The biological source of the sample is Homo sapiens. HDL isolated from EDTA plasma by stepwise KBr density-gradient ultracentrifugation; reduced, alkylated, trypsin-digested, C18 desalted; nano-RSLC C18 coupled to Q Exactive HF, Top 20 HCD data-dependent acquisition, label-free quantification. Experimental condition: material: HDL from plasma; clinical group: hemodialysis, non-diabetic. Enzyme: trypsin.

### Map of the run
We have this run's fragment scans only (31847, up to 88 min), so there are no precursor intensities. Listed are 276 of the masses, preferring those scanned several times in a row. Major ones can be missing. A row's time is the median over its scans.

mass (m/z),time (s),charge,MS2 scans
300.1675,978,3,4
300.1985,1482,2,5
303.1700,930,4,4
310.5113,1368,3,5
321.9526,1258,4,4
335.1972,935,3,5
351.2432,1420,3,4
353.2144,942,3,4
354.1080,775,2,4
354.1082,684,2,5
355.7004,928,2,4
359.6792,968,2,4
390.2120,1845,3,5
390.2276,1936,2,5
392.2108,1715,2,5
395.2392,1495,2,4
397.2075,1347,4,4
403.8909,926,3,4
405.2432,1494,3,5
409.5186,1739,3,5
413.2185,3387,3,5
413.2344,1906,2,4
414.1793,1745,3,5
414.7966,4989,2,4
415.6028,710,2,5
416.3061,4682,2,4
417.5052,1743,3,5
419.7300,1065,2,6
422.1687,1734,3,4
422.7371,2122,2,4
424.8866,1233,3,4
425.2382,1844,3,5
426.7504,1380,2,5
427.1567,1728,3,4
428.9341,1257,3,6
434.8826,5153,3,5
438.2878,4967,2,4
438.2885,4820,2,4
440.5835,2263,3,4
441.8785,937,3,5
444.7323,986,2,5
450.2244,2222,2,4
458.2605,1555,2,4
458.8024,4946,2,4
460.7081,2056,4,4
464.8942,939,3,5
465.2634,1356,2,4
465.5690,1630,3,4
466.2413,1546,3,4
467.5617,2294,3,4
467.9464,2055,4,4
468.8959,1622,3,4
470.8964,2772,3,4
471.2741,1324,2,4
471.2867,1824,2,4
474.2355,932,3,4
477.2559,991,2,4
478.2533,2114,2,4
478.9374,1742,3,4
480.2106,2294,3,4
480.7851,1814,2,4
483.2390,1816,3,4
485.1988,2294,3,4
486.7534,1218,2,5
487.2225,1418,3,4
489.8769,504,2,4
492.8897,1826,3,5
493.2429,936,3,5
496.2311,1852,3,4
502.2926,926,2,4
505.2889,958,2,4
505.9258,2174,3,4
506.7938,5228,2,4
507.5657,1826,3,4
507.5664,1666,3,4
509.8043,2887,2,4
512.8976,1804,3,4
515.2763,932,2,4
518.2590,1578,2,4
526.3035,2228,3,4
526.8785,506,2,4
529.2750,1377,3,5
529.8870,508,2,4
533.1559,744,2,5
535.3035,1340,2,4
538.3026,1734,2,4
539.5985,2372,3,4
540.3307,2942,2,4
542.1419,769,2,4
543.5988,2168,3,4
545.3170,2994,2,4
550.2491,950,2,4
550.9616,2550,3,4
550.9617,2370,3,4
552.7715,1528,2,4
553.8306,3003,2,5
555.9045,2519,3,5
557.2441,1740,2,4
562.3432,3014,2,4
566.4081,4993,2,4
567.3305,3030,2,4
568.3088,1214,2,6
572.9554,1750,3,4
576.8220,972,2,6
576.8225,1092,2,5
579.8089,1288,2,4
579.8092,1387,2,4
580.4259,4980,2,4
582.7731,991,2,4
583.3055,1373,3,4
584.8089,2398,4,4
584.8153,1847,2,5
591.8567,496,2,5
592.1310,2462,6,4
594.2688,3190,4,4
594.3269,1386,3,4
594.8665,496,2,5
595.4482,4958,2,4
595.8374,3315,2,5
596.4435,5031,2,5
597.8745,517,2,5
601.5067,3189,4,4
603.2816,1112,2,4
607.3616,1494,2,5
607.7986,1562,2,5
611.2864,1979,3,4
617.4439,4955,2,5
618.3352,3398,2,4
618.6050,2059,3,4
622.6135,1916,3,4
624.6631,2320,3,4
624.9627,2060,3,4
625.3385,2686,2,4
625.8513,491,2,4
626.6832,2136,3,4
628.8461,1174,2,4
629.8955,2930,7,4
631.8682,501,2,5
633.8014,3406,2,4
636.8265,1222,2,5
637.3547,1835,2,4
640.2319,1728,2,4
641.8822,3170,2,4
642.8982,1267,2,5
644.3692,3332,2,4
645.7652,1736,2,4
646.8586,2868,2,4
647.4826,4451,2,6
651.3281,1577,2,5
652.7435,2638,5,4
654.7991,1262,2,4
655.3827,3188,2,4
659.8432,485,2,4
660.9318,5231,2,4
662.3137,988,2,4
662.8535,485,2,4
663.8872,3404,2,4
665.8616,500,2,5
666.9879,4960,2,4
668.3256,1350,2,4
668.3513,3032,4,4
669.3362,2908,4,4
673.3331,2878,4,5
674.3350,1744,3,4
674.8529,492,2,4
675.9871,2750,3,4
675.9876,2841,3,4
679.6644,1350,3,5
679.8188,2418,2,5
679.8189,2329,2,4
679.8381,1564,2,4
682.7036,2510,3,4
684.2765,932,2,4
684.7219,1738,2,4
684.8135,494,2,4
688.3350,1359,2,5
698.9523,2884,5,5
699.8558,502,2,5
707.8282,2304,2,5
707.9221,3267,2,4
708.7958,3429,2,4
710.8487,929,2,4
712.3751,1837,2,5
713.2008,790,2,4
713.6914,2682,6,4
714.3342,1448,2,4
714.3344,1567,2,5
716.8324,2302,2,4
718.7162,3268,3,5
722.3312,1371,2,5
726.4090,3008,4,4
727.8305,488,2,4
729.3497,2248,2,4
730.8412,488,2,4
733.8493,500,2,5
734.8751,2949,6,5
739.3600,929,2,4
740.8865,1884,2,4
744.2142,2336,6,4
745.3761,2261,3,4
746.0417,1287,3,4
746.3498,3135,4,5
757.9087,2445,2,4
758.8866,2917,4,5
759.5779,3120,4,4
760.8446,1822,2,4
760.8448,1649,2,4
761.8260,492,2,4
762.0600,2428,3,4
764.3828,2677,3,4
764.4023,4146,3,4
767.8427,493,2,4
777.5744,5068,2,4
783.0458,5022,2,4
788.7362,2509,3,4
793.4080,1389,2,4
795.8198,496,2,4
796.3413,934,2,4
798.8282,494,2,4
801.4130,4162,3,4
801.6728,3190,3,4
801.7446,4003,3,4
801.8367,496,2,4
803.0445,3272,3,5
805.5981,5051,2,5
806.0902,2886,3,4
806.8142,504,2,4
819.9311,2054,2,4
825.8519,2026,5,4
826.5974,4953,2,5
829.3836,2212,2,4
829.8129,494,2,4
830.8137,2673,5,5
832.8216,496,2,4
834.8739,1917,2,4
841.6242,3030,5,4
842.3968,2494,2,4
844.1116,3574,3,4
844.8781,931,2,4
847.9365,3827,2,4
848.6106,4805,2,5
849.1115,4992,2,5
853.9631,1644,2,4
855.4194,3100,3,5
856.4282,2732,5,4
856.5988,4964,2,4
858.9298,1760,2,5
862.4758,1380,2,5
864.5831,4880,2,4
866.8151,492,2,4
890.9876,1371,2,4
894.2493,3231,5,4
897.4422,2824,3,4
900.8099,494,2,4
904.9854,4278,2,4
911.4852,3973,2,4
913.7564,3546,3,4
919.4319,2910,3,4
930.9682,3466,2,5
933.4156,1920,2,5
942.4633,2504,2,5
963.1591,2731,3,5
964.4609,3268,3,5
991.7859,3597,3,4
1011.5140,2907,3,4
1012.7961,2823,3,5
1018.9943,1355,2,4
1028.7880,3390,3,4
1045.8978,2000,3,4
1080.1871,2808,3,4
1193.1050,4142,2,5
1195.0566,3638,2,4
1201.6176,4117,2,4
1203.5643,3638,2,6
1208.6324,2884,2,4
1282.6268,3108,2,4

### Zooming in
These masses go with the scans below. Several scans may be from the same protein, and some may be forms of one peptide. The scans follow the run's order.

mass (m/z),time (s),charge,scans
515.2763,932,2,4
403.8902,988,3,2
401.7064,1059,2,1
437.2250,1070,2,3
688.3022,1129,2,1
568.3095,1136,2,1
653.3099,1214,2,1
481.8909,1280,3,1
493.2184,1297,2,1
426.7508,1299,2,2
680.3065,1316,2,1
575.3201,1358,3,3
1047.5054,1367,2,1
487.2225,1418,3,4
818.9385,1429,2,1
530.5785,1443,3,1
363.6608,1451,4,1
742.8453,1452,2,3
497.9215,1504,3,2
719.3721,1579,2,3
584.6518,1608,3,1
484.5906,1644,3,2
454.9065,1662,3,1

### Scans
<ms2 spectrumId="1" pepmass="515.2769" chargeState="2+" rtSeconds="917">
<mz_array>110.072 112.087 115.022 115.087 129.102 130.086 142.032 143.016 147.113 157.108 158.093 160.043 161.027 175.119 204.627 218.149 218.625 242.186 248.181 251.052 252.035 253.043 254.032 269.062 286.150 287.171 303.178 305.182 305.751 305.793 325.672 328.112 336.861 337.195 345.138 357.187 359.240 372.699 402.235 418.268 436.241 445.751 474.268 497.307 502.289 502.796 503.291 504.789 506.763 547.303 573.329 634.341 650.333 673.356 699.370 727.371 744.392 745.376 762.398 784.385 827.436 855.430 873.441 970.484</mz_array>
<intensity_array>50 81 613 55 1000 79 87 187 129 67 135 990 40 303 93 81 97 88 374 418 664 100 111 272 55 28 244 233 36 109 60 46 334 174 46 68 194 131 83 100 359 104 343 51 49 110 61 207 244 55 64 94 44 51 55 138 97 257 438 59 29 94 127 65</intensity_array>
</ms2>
Assignment: RAELQEGAR
Conf.: likely
Fragment matches:
ion	m/z
R-NH3 immonium	112.09
y1-H2O	157.11
y1-NH3	158.09
y1	175.12
y3-NH3	286.15
y3	303.18
b3	357.19
parent-NH3++	506.76
y6	673.36
b6	727.37
b7	784.39
a8	827.44
b8	855.43
y8	873.44

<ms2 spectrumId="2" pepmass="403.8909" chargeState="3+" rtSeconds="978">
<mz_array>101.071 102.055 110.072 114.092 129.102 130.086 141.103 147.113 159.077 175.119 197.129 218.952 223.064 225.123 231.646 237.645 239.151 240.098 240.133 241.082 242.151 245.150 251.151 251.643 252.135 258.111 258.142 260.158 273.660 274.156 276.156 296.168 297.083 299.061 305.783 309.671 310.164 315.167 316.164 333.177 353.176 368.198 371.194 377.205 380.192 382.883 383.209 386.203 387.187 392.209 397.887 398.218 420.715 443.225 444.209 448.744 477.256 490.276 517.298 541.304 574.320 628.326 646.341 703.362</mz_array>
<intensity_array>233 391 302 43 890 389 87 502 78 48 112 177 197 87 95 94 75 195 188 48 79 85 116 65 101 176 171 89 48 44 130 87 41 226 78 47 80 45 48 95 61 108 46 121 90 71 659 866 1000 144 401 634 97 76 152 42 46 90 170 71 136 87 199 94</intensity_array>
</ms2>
Assignment: QKLH(+57.02)ELQEK
Conf.: toss-up
Close rivals: QKLHELQE(+57.02)K (long shot); QKLHE(+57.02)LQEK (long shot)
The peaks do not settle the modification site.
Fragment matches (best match):
ion	m/z
a1	101.07
E immonium	102.06
H immonium	110.07
y1-H2O	129.10
y1-NH3	130.09
y1	147.11
b2-H2O	239.15
int. QE-H2O	240.10
b2-NH3	240.13
int. LQ	242.15
int. QE	258.11
y2-H2O	258.14
b4-H2O++	273.66
b4-NH3++	274.16
y2	276.16
int. ELQ	371.19
y3-H2O	386.20
y3-NH3	387.19
parent-H2O+++	397.89
parent-NH3+++	398.22
y6++	420.72
y7++	477.26
y4	517.30
y8++	541.30
y5-H2O	628.33
y5	646.34

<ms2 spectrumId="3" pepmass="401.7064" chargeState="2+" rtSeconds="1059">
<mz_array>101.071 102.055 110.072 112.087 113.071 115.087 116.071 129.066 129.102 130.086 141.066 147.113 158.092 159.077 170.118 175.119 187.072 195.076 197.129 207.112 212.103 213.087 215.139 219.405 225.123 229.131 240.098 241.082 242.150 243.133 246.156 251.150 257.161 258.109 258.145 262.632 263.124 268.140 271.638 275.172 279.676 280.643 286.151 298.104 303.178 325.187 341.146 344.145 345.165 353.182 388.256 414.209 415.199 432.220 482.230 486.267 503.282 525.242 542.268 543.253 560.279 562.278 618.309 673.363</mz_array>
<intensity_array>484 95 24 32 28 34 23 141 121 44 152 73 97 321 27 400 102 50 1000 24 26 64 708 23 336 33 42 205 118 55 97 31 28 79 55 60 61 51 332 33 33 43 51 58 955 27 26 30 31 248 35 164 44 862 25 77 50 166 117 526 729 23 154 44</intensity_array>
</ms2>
Assignment: ELQEGAR
Conf.: near certain
Fragment matches:
ion	m/z
Q immonium	101.07
a1	102.06
R-NH3 immonium	112.09
int. GA	129.07
y1-NH3	158.09
int. EG-CO	159.08
y1	175.12
int. EG	187.07
a2	215.14
b2-H2O	225.12
y2-NH3	229.13
int. QE-H2O	240.10
int. LQ	242.15
b2	243.13
y2	246.16
int. QE	258.11
y5-H2O++	271.64
y5++	280.64
y3-NH3	286.15
y3	303.18
b3-H2O	353.18
y4-H2O	414.21
y4	432.22
b4-H2O	482.23
y5-H2O	542.27
y5-NH3	543.25
y5	560.28
y6	673.36

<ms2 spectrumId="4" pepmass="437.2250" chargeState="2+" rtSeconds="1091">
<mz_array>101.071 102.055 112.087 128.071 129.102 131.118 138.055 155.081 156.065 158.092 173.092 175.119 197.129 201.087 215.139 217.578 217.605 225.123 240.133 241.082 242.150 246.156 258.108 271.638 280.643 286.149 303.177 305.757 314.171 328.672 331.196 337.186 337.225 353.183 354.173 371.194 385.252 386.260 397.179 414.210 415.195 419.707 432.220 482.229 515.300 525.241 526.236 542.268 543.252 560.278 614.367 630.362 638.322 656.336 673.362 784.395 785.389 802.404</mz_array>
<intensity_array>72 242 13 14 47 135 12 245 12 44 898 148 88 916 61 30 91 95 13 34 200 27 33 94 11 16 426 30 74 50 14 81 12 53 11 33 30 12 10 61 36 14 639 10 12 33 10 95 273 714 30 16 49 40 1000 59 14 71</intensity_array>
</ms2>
Compared with scan 3, the neutral mass is about 71.04 Da heavier. Recurring here: scan 3's y1, y2, y3, y4, y5, y5++ and y6. Shifted by that mass: that scan's b2 to 314.17 (b3 here).
Assignment: AELQEGAR
Conf.: near certain
Fragment matches:
ion	m/z
Q immonium	101.07
E immonium	102.06
R-NH3 immonium	112.09
y1-NH3	158.09
a2	173.09
y1	175.12
b2	201.09
int. LQ	242.15
y2	246.16
int. QE	258.11
y5-H2O++	271.64
y5++	280.64
y3-NH3	286.15
y3	303.18
b3	314.17
y6-NH3++	328.67
y6++	337.19
int. ELQ-H2O	353.18
int. ELQ	371.19
y4-H2O	414.21
y4-NH3	415.20
y4	432.22
y5-H2O	542.27
y5-NH3	543.25
y5	560.28
y6-NH3	656.34
y6	673.36
y7-H2O	784.40
y7	802.40

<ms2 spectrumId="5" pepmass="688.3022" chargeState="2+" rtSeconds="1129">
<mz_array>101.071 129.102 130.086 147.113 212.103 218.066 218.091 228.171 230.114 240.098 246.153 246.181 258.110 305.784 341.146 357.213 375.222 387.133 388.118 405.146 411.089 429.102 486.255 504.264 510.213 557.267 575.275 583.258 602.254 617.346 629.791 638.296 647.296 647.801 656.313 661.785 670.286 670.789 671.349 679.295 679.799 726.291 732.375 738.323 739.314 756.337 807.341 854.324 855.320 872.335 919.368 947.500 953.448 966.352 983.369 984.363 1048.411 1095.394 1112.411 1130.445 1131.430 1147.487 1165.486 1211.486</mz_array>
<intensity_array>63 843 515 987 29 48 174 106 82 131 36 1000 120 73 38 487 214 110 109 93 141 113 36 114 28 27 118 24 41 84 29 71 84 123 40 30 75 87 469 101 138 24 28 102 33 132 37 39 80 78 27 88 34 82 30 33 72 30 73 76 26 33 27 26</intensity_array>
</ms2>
Assignment: QEM(+15.99)SKDLEEVK, carrying an aluminium ion in place of three protons (+23.958 Da) at an undetermined site
Conf.: very likely
Fragment matches:
ion	m/z
a1	101.07
y1-H2O	129.10
y1-NH3	130.09
y1	147.11
y2-H2O	228.17
y2	246.18
y3-H2O	357.21
y3	375.22
b3-H2O	411.09
b3	429.10
y4-H2O	486.26
y4	504.26
y5	617.35
parent-H2O++	679.30
parent-H2O++ M+1	679.80
y6	732.38
b7-H2O	854.32
b7-NH3	855.32
b7	872.34
y8	947.50
b8-H2O	983.37
b8-NH3	984.36
b9-H2O	1112.41
b10-CH4SO	1165.49
b10-H2O	1211.49

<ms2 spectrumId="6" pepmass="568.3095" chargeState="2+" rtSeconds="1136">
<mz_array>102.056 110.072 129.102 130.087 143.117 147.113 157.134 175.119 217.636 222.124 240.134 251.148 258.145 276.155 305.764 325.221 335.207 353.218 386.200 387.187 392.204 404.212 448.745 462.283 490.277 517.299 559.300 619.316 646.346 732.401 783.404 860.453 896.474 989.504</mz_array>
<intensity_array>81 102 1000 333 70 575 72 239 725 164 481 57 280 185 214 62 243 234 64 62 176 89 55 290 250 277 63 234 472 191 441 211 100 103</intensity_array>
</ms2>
Assignment: (-17.03)-QKLHELQEK
Conf.: near certain
Fragment matches:
ion	m/z
E immonium	102.06
H immonium	110.07
y1-H2O	129.10
y1-NH3	130.09
y1	147.11
b2-H2O	222.12
b2	240.13
int. LH	251.15
y2-H2O	258.15
y2	276.16
a3	325.22
b3-H2O	335.21
b3	353.22
y3-H2O	386.20
y3-NH3	387.19
y6++	392.20
y3	404.21
y7++	448.75
a4	462.28
b4	490.28
y4	517.30
parent-H2O++	559.30
b5	619.32
y5	646.35
b6	732.40
y6	783.40
b7	860.45
y7	896.47
b8	989.50

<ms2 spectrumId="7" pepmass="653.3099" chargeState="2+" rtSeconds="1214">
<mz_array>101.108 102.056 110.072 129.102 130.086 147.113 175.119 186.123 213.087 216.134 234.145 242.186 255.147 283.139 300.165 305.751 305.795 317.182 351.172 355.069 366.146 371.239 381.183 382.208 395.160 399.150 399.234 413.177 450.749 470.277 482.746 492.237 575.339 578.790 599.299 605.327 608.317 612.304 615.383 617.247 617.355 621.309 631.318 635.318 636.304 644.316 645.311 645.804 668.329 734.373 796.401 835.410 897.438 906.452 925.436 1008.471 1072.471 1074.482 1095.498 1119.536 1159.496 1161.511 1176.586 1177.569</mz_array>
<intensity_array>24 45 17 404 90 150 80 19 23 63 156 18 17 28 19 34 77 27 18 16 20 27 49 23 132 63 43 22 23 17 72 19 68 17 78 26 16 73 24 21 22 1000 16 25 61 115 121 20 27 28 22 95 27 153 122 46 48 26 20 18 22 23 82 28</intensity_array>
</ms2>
Assignment: ET(-18.01)EGLRQEM(+15.99)SK
Conf.: toss-up
Close rivals: ETE(-18.01)GLRQEM(+15.99)SK (long shot); E(-18.01)TEGLRQEM(+15.99)SK (long shot)
The peaks do not settle the modification site.
Fragment matches (best match):
ion	m/z
K immonium	101.11
a1	102.06
y1-H2O	129.10
y1-NH3	130.09
y1	147.11
b2	213.09
y2-H2O	216.13
y2	234.15
y3-CH4SO	317.18
y3	381.18
b4	399.15
y8-CH4SO++	450.75
y8++	482.75
parent-CH4SO++	621.31
b6	668.33
b7	796.40
a8	897.44
b8	925.44
b9-CH4SO	1008.47
b9	1072.47
b10-CH4SO	1095.50
b10	1159.50

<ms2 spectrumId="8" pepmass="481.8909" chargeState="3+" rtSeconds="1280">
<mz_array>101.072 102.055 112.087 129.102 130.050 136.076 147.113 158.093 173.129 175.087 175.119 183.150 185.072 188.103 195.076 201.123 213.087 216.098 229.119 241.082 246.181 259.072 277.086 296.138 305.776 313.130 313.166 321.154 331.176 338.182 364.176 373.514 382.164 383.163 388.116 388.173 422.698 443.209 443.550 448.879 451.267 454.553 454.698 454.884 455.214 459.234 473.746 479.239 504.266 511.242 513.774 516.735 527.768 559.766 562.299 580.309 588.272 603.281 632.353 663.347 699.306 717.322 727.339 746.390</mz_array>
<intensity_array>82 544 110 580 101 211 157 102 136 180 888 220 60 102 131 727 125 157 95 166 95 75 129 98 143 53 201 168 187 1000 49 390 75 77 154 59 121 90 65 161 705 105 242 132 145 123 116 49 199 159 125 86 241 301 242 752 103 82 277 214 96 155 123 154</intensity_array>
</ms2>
Assignment: KW(+15.99)QEEM(+15.99)ELYR
Conf.: likely
Fragment matches:
ion	m/z
Q immonium	101.07
E immonium	102.06
R-NH3 immonium	112.09
Y immonium	136.08
y1-NH3	158.09
y1	175.12
b2-H2O	313.17
y2-NH3	321.15
b2	331.18
y2	338.18
y5++	364.18
y3	451.27
b3	459.23
y4-H2O	562.30
y4	580.31
b4	588.27
y5-CH4SO	663.35
b5-H2O	699.31
b5	717.32
y5	727.34

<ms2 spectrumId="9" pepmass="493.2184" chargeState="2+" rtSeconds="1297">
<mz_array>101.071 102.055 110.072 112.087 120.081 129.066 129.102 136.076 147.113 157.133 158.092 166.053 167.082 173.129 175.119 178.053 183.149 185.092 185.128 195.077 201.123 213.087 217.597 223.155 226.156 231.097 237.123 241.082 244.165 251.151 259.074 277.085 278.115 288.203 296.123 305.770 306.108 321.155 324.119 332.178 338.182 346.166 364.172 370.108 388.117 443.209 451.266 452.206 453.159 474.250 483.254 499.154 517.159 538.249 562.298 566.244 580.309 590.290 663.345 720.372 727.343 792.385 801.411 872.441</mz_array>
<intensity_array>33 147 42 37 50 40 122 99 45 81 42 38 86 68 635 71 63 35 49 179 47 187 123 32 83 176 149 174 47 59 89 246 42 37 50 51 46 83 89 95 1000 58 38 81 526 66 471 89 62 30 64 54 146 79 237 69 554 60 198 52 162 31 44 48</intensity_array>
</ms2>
Assignment: EEM(+15.99)ELYR
Conf.: near certain
Fragment matches:
ion	m/z
a1	102.06
R-NH3 immonium	112.09
Y immonium	136.08
y1-NH3	158.09
y1	175.12
a2	231.10
b2-H2O	241.08
int. EM(+15.99)-H2O	259.07
int. EM(+15.99)	277.09
y2-NH3	321.16
y5-CH4SO++	332.18
y2	338.18
y5++	364.17
b3-H2O	388.12
y3	451.27
b4-H2O	517.16
y4-H2O	562.30
y4	580.31
y5-CH4SO	663.35
y5	727.34
y6-CH4SO	792.39

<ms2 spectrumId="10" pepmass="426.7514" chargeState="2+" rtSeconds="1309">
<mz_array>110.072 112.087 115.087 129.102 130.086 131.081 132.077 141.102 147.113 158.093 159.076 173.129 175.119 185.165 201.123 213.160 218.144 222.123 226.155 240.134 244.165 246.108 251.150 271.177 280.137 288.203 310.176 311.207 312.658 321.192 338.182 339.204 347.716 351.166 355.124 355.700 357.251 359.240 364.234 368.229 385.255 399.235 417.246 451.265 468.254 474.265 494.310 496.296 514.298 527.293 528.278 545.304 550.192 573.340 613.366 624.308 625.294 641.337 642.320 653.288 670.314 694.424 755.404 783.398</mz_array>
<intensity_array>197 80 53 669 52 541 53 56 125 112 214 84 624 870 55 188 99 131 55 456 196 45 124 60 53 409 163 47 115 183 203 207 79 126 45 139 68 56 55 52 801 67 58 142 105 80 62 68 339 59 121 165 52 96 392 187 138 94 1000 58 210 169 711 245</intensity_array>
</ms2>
Assignment: Q(-17.03)KVEPLR
Conf.: likely
Fragment matches:
ion	m/z
R-NH3 immonium	112.09
y1-NH3	158.09
y1	175.12
b2-H2O	222.12
b2	240.13
y2-NH3	271.18
y2	288.20
a3	311.21
b3-H2O	321.19
b3	339.20
y3-NH3	368.23
y3	385.26
y4	514.30
y5	613.37

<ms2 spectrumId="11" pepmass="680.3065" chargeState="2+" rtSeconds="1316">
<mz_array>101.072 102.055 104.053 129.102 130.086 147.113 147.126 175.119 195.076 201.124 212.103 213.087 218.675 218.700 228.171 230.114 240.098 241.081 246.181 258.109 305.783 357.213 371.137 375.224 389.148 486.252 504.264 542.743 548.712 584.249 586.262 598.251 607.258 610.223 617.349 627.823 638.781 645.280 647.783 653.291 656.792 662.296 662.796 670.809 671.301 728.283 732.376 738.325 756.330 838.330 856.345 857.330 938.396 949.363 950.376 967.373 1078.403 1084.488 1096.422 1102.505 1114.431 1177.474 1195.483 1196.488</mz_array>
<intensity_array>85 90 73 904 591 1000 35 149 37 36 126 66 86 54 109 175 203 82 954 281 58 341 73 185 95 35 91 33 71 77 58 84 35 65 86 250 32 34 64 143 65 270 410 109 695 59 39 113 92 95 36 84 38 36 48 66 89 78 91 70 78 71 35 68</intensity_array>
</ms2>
Relative to scan 5, the neutral mass is about 15.99 Da lighter. Recurring here: that scan's y1, y2, y3, y4 and y5. Shifted by that mass: scan 5's b7 to 856.35.
Assignment: QEMSKDLEEVK + an aluminium ion in place of three protons (+23.958 Da) (site open)
Conf.: very likely
Fragment matches:
ion	m/z
a1	101.07
E immonium	102.06
M immonium	104.05
y1-H2O	129.10
y1-NH3	130.09
y1	147.11
y2-H2O	228.17
a2	230.11
b2-H2O	240.10
b2-NH3	241.08
y2	246.18
b2	258.11
y3-H2O	357.21
b3-H2O	371.14
y3	375.22
b3	389.15
y4-H2O	486.25
y4	504.26
b9-H2O++	548.71
b5-H2O	586.26
b10-H2O++	598.25
b10++	607.26
y5	617.35
parent-H2O++	671.30
y6-H2O	738.33
y6	756.33
b7-H2O	838.33
b7	856.35
b8-H2O	967.37
y9-H2O	1084.49
b9-H2O	1096.42
y9	1102.51
b9	1114.43
b10-H2O	1195.48

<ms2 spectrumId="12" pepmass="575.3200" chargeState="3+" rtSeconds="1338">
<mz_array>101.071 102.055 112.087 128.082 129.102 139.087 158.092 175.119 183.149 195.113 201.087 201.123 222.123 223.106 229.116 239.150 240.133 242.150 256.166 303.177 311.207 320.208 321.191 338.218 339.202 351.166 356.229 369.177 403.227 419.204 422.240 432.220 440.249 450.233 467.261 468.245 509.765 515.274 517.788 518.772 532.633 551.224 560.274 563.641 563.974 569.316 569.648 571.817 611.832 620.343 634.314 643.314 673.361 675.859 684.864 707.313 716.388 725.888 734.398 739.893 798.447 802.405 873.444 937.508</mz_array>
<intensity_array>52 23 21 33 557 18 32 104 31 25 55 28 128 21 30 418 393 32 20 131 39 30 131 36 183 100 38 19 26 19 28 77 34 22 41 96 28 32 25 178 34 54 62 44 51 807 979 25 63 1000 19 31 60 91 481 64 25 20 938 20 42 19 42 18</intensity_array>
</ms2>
Relative to scan 4, this peptide measures about 850.50 Da heavier. The peaks in common include that scan's y1, y3, y4, y5, y6 and y7.
Assignment: QKVEPLRAELQEGAR
Conf.: near certain
Fragment matches:
ion	m/z
a1	101.07
E immonium	102.06
R-NH3 immonium	112.09
y1-NH3	158.09
y1	175.12
int. AE	201.09
int. VE-CO	201.12
int. VE	229.12
b2-H2O	239.15
b2-NH3	240.13
int. LQ	242.15
y3	303.18
b3-H2O	338.22
b3-NH3	339.20
b3	356.23
y4	432.22
b4-H2O	467.26
b4-NH3	468.25
y9++	515.27
b9-NH3++	517.79
y14+++	532.63
y5	560.27
parent-H2O+++	569.32
parent-NH3+++	569.65
y10++	571.82
y11-NH3++	611.83
y11++	620.34
y6	673.36
y12-H2O++	675.86
y12++	684.86
y13-NH3++	725.89
y13++	734.40
y14++	798.45
y7	802.41
y8	873.44

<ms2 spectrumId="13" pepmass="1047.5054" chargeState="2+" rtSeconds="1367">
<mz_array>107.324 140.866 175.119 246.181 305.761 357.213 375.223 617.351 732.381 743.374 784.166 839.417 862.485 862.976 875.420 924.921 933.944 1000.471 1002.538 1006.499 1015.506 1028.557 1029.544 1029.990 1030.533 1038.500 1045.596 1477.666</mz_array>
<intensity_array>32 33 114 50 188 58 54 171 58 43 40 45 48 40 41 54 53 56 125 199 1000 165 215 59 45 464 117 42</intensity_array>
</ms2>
Assignment: (+57.02)-ETEGLRQEM(+15.99)SKDLEEVK
Conf.: long shot
Fragment matches:
ion	m/z
y2	246.18
y3-H2O	357.21
y3	375.22
y5	617.35
y6	732.38
b6	743.37
y14++	839.42
b15++	924.92
b8	1000.47
parent-CH4SO++	1015.51
parent-H2O++	1038.50
b12	1477.67

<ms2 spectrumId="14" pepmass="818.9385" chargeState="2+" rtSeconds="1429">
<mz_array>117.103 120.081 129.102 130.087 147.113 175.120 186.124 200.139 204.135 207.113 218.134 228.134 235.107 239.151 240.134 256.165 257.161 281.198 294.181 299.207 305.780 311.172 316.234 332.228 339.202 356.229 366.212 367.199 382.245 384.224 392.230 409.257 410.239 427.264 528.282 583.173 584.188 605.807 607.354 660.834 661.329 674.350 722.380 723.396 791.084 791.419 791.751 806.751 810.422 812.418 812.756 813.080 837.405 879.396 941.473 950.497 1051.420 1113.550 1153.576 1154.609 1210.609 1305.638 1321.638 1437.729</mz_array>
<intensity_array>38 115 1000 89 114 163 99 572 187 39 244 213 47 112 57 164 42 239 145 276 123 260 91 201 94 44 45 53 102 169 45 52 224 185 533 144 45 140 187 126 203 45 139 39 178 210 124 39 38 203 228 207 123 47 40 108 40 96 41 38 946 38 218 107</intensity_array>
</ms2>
Assignment: AKVQPYLDDFQK(+57.02)K
Conf.: likely
Fragment matches:
ion	m/z
F immonium	120.08
y1-H2O	129.10
y1-NH3	130.09
y1	147.11
b2	200.14
int. VQ	228.13
b3-H2O	281.20
b3	299.21
y2	332.23
int. KVQ	356.23
b4-H2O	409.26
b4-NH3	410.24
b4	427.26
y9++	605.81
y4	607.35
y10-H2O++	660.83
y10-NH3++	661.33
y5	722.38
parent-NH3++	810.42
y6	837.41
y7	950.50
y8	1113.55
y9	1210.61
b11	1305.64
y10-NH3	1321.64
y11	1437.73

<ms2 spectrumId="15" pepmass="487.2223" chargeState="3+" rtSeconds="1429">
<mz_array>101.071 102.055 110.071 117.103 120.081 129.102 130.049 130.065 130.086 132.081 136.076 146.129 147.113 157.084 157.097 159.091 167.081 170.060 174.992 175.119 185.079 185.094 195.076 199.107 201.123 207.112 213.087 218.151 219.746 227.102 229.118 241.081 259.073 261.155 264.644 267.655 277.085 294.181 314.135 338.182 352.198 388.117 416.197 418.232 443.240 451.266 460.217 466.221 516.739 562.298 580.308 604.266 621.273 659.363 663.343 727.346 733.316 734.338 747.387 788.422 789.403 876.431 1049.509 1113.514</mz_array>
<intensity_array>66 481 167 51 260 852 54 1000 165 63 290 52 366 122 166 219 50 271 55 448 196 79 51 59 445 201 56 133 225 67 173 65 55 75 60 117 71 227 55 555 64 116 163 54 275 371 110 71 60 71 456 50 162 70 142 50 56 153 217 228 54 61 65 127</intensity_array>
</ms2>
Compared with scan 9, this peptide measures about 474.22 Da heavier. The peaks in common include that scan's y1, y2, y3, y4 and y5.
Assignment: KW(+31.99)QEEM(+15.99)ELYR
Conf.: toss-up
Fragment matches:
ion	m/z
Q immonium	101.07
E immonium	102.06
Y immonium	136.08
W immonium	159.09
y1	175.12
y2	338.18
y3	451.27
y4-H2O	562.30
y4	580.31
b4	604.27
y5-CH4SO	663.34
y5	727.35
b5	733.32

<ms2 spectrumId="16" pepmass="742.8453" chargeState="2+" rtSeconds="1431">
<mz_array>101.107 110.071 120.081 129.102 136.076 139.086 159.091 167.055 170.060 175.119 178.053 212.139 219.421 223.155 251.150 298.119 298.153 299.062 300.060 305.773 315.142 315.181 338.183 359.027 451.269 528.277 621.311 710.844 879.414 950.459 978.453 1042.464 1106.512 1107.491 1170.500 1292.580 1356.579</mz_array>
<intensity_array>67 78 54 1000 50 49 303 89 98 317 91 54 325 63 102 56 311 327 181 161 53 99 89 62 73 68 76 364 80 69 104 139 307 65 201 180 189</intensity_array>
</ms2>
Assignment: KWQEEM(+15.99)E(+57.02)LYR
Conf.: long shot
Close rivals: KWQE(+57.02)EM(+15.99)ELYR (long shot); KWQEE(+57.02)M(+15.99)ELYR (long shot)
The peaks do not settle the modification site.
Fragment matches (best match):
ion	m/z
a1	101.11
Y immonium	136.08
W immonium	159.09
y1	175.12
b2-NH3	298.15
b2	315.18
y2	338.18
y3	451.27
parent-CH4SO++	710.84
y7-CH4SO	978.45
y7	1042.46
y8-CH4SO	1106.51
y8	1170.50
b9-H2O	1292.58
y9	1356.58

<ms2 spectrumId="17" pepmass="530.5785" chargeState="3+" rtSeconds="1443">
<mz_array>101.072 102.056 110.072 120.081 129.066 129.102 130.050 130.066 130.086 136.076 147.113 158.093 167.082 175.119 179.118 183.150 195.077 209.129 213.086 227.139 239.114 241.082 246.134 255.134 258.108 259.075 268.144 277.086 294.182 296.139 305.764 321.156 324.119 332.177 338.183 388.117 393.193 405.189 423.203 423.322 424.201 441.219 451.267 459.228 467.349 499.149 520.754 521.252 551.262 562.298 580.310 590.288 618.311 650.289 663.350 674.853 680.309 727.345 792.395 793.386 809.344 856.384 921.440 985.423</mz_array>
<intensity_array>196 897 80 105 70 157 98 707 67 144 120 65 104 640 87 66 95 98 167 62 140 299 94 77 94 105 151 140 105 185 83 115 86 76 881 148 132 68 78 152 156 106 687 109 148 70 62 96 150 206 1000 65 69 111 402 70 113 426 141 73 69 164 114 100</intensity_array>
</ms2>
Relative to scan 9, the neutral mass is about 604.29 Da heavier. Shared peaks include that scan's y1, y2, y3, y4 and y5.
Assignment: K(+162.05)WQEEM(+15.99)ELYR
Conf.: very likely
Fragment matches:
ion	m/z
Q immonium	101.07
E immonium	102.06
Y immonium	136.08
y1-NH3	158.09
y1	175.12
y2-NH3	321.16
y2	338.18
y3	451.27
b2-H2O	459.23
y4-H2O	562.30
y4	580.31
y9++	650.29
y5-CH4SO	663.35
y5	727.35
y6-CH4SO	792.40
y6	856.38
y7	985.42

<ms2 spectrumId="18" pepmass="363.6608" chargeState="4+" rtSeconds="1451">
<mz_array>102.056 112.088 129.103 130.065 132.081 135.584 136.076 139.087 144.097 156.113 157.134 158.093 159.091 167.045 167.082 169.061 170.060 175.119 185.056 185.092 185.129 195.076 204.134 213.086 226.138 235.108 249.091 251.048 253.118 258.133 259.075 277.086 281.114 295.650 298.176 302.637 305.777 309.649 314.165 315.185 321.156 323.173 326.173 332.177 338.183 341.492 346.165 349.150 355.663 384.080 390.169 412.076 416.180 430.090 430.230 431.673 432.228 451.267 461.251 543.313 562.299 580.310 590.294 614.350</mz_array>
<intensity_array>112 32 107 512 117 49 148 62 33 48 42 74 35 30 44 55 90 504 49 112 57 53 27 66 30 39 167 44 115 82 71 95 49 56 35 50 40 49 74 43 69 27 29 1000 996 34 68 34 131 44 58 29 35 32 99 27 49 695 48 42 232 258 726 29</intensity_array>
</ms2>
Relative to scan 17, this peptide measures about 138.10 Da lighter. The peaks in common include that scan's y1, y2, y3 and y4.
Assignment: KWQEEM(+15.99)ELYR with an aluminium ion in place of three protons (+23.958 Da); the site is not settled
Conf.: toss-up
Close rivals: KW(+15.99)QEEMELYR plus an aluminium ion in place of three protons (+23.958 Da), site not determined (long shot)
The peaks do not settle the modification site.
Fragment matches (best match):
ion	m/z
E immonium	102.06
R-NH3 immonium	112.09
Y immonium	136.08
b2++	158.09
W immonium	159.09
y1	175.12
y3++	226.14
b2	315.19
y2-NH3	321.16
y2	338.18
y5-NH3++	355.66
int. M(+15.99)EL	390.17
int. E(+23.96)EM(+15.99)-H2O	412.08
int. E(+23.96)EM(+15.99)	430.09
y3	451.27
y4-H2O	562.30
y4	580.31

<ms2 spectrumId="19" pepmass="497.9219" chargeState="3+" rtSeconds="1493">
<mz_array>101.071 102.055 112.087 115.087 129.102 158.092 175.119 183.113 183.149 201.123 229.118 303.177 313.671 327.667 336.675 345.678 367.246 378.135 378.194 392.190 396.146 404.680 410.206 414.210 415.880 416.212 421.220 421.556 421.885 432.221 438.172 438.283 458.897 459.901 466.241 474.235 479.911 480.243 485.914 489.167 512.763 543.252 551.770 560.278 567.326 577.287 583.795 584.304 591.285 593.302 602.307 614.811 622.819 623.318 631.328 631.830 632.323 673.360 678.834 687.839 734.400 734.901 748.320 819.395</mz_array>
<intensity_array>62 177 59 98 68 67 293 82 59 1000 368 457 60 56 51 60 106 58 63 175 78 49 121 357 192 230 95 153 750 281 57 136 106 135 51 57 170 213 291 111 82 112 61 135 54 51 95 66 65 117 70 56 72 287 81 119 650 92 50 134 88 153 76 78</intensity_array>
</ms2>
Assignment: no reliable match

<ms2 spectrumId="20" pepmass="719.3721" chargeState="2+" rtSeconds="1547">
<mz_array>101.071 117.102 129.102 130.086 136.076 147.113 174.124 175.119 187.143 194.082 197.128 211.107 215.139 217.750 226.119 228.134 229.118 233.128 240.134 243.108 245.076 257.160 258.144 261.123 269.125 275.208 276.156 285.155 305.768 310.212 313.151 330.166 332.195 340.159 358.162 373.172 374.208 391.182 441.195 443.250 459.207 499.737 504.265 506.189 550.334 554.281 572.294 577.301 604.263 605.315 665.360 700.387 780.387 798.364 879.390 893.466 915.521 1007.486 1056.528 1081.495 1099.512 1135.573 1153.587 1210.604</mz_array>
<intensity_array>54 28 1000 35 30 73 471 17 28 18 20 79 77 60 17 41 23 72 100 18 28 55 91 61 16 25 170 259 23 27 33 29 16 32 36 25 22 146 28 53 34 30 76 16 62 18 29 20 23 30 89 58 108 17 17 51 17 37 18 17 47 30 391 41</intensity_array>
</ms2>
Assignment: unknown

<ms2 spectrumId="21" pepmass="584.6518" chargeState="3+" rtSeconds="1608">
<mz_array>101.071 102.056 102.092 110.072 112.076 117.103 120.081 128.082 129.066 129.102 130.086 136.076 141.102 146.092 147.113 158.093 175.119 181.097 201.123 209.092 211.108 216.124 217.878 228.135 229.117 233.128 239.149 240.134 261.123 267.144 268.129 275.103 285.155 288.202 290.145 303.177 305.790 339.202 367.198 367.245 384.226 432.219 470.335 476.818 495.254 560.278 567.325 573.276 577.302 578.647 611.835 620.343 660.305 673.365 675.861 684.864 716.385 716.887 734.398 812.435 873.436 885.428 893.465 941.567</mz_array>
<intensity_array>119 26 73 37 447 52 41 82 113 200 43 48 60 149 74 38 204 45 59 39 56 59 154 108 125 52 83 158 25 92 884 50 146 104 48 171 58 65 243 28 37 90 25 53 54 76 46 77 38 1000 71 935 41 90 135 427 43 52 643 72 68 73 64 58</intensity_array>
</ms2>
Compared with scan 12, this peptide measures about 28.00 Da heavier. The peaks in common include scan 12's y3, y4, y5, y6, y8, y11++, y12++ and y13++. Shifted by that mass, divided by the ion's charge: that scan's b3 to 384.23, y14++ to 812.44.
Assignment: QK(+27.99)VEPLRAELQEGAR
Conf.: toss-up
Close rivals: (+27.99)-QKVEPLRAELQEGAR (long shot)
The peaks do not settle the modification site.
Fragment matches (best match):
ion	m/z
a1	101.07
E immonium	102.06
int. GA	129.07
y1-NH3	158.09
y1	175.12
int. VE-CO	201.12
int. VE-H2O	211.11
int. VE	229.12
b2-H2O	267.14
b2-NH3	268.13
b2	285.16
y3	303.18
b3-NH3	367.20
int. PLR	367.25
b3	384.23
y4	432.22
b4-H2O	495.25
y5	560.28
int. PLRAE	567.33
parent-H2O+++	578.65
y11-NH3++	611.84
y11++	620.34
y6	673.37
y12-H2O++	675.86
y12++	684.86
b12-H2O++	716.39
b12-H2O++ M+1	716.89
y13++	734.40
y14++	812.44
y8	873.44

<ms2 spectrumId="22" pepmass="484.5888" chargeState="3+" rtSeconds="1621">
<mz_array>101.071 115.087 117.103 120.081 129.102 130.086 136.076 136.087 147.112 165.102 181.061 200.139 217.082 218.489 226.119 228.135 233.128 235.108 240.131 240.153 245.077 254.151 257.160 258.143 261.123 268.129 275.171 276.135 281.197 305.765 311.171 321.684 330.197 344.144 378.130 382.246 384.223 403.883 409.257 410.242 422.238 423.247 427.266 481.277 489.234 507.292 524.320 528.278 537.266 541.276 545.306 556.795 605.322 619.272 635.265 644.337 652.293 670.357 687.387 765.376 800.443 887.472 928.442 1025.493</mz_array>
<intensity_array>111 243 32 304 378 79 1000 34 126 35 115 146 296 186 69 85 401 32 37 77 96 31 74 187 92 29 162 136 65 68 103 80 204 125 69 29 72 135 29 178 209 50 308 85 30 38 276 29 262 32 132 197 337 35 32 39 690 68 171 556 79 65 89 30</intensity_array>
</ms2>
Assignment: AKVQPYLDDFQK
Conf.: near certain
Fragment matches:
ion	m/z
Q immonium	101.07
F immonium	120.08
y1-H2O	129.10
y1-NH3	130.09
Y immonium	136.08
y1	147.11
b2	200.14
int. QP	226.12
int. VQ	228.14
int. PY-CO	233.13
b5-NH3++	254.15
y2-H2O	257.16
y2-NH3	258.14
int. PY	261.12
y2	275.17
int. FQ	276.14
b3-H2O	281.20
int. LDD	344.14
int. DDF	378.13
b4-H2O	409.26
b4-NH3	410.24
y3	422.24
b4	427.27
int. PYLD	489.23
b5-NH3	507.29
b5	524.32
y4	537.27
y5-NH3	635.27
y5	652.29
b6-NH3	670.36
b6	687.39
y6	765.38
y7	928.44
y8	1025.49

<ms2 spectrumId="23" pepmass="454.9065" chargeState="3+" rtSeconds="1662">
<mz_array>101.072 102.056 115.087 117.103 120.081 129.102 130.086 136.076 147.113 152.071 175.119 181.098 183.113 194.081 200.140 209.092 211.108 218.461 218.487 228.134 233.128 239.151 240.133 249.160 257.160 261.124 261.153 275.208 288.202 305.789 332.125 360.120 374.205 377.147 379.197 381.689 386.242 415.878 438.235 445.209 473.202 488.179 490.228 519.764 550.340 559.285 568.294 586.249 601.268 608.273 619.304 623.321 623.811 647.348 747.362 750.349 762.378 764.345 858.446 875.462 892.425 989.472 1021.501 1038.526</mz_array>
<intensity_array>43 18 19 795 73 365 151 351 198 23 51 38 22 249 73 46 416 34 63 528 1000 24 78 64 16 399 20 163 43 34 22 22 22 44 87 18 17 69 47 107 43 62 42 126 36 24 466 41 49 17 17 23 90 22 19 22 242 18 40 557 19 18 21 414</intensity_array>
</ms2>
Assignment: VQPYLDD(-18.01)FQKK
Conf.: likely
Close rivals: VQPYLD(-18.01)DFQKK (long shot)
The peaks do not settle the modification site.
Fragment matches (best match):
ion	m/z
Q immonium	101.07
F immonium	120.08
y1-H2O	129.10
y1-NH3	130.09
Y immonium	136.08
y1	147.11
a2	200.14
b2-NH3	211.11
b2	228.13
int. PY-CO	233.13
int. QK	257.16
int. PY	261.12
y2	275.21
int. DD(-18.01)F	360.12
int. PYL	374.21
y9+++	379.20
y6++	381.69
y3-NH3	386.24
y7++	438.24
int. LDD(-18.01)F	473.20
int. DD(-18.01)FQ	488.18
y8++	519.76
y4	550.34
y9-H2O++	559.29
y9++	568.29
int. PYLDD(-18.01)	586.25
y10-H2O++	623.32
y10-NH3++	623.81
y5	647.35
y6	762.38
y7	875.46
y8-NH3	1021.50
y8	1038.53

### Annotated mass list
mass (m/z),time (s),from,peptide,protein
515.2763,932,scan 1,RAELQEGAR (uncertain),"APOA1, if the peptide is right"
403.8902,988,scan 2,QKLH(+57.02)ELQEK (only a guess),"APOA1, if the peptide is right"
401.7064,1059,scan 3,ELQEGAR,APOA1
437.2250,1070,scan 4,AELQEGAR,APOA1
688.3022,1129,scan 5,QEM(+15.99)SKDLEEVK with an aluminium ion in place of three protons (+23.958 Da); the site is not settled,APOA1
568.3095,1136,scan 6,(-17.03)-QKLHELQEK,APOA1
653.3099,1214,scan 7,ET(-18.01)EGLRQEM(+15.99)SK (site uncertain),APOA1
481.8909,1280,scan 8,KW(+15.99)QEEM(+15.99)ELYR (uncertain),"APOA1, if the peptide is right"
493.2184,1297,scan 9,EEM(+15.99)ELYR,APOA1
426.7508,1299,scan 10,Q(-17.03)KVEPLR (uncertain),"APOA1, if the peptide is right"
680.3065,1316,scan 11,"QEMSKDLEEVK plus an aluminium ion in place of three protons (+23.958 Da), site not determined",APOA1
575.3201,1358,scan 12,QKVEPLRAELQEGAR,APOA1
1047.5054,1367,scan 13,(+57.02)-ETEGLRQEM(+15.99)SKDLEEVK (only a guess),"APOA1, if the peptide is right"
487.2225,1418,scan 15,KW(+31.99)QEEM(+15.99)ELYR (uncertain),"APOA1, if the peptide is right"
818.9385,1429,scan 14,AKVQPYLDDFQK(+57.02)K (uncertain),"APOA1, if the peptide is right"
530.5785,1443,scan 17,K(+162.05)WQEEM(+15.99)ELYR,APOA1
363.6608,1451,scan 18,"KWQEEM(+15.99)ELYR plus an aluminium ion in place of three protons (+23.958 Da), site not determined (site uncertain)",APOA1
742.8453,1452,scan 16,KWQEEM(+15.99)E(+57.02)LYR (only a guess),"APOA1, if the peptide is right"
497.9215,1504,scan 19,unknown,-
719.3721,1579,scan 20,unknown,-
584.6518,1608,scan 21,QK(+27.99)VEPLRAELQEGAR (site uncertain),APOA1
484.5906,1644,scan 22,AKVQPYLDDFQK,APOA1
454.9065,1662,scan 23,VQPYLDD(-18.01)FQKK (site uncertain),APOA1

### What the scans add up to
- Scans 3, 4, 5, 6, 7, 9, 11, 12, 17, 18, 21, 22 and 23: 10 peptides of Apolipoprotein A-I (APOA1, P02647). These scans cover residues 102-164 of its 267 residues. Scans 1, 2, 8, 10, 13, 14, 15 and 16 may belong here too.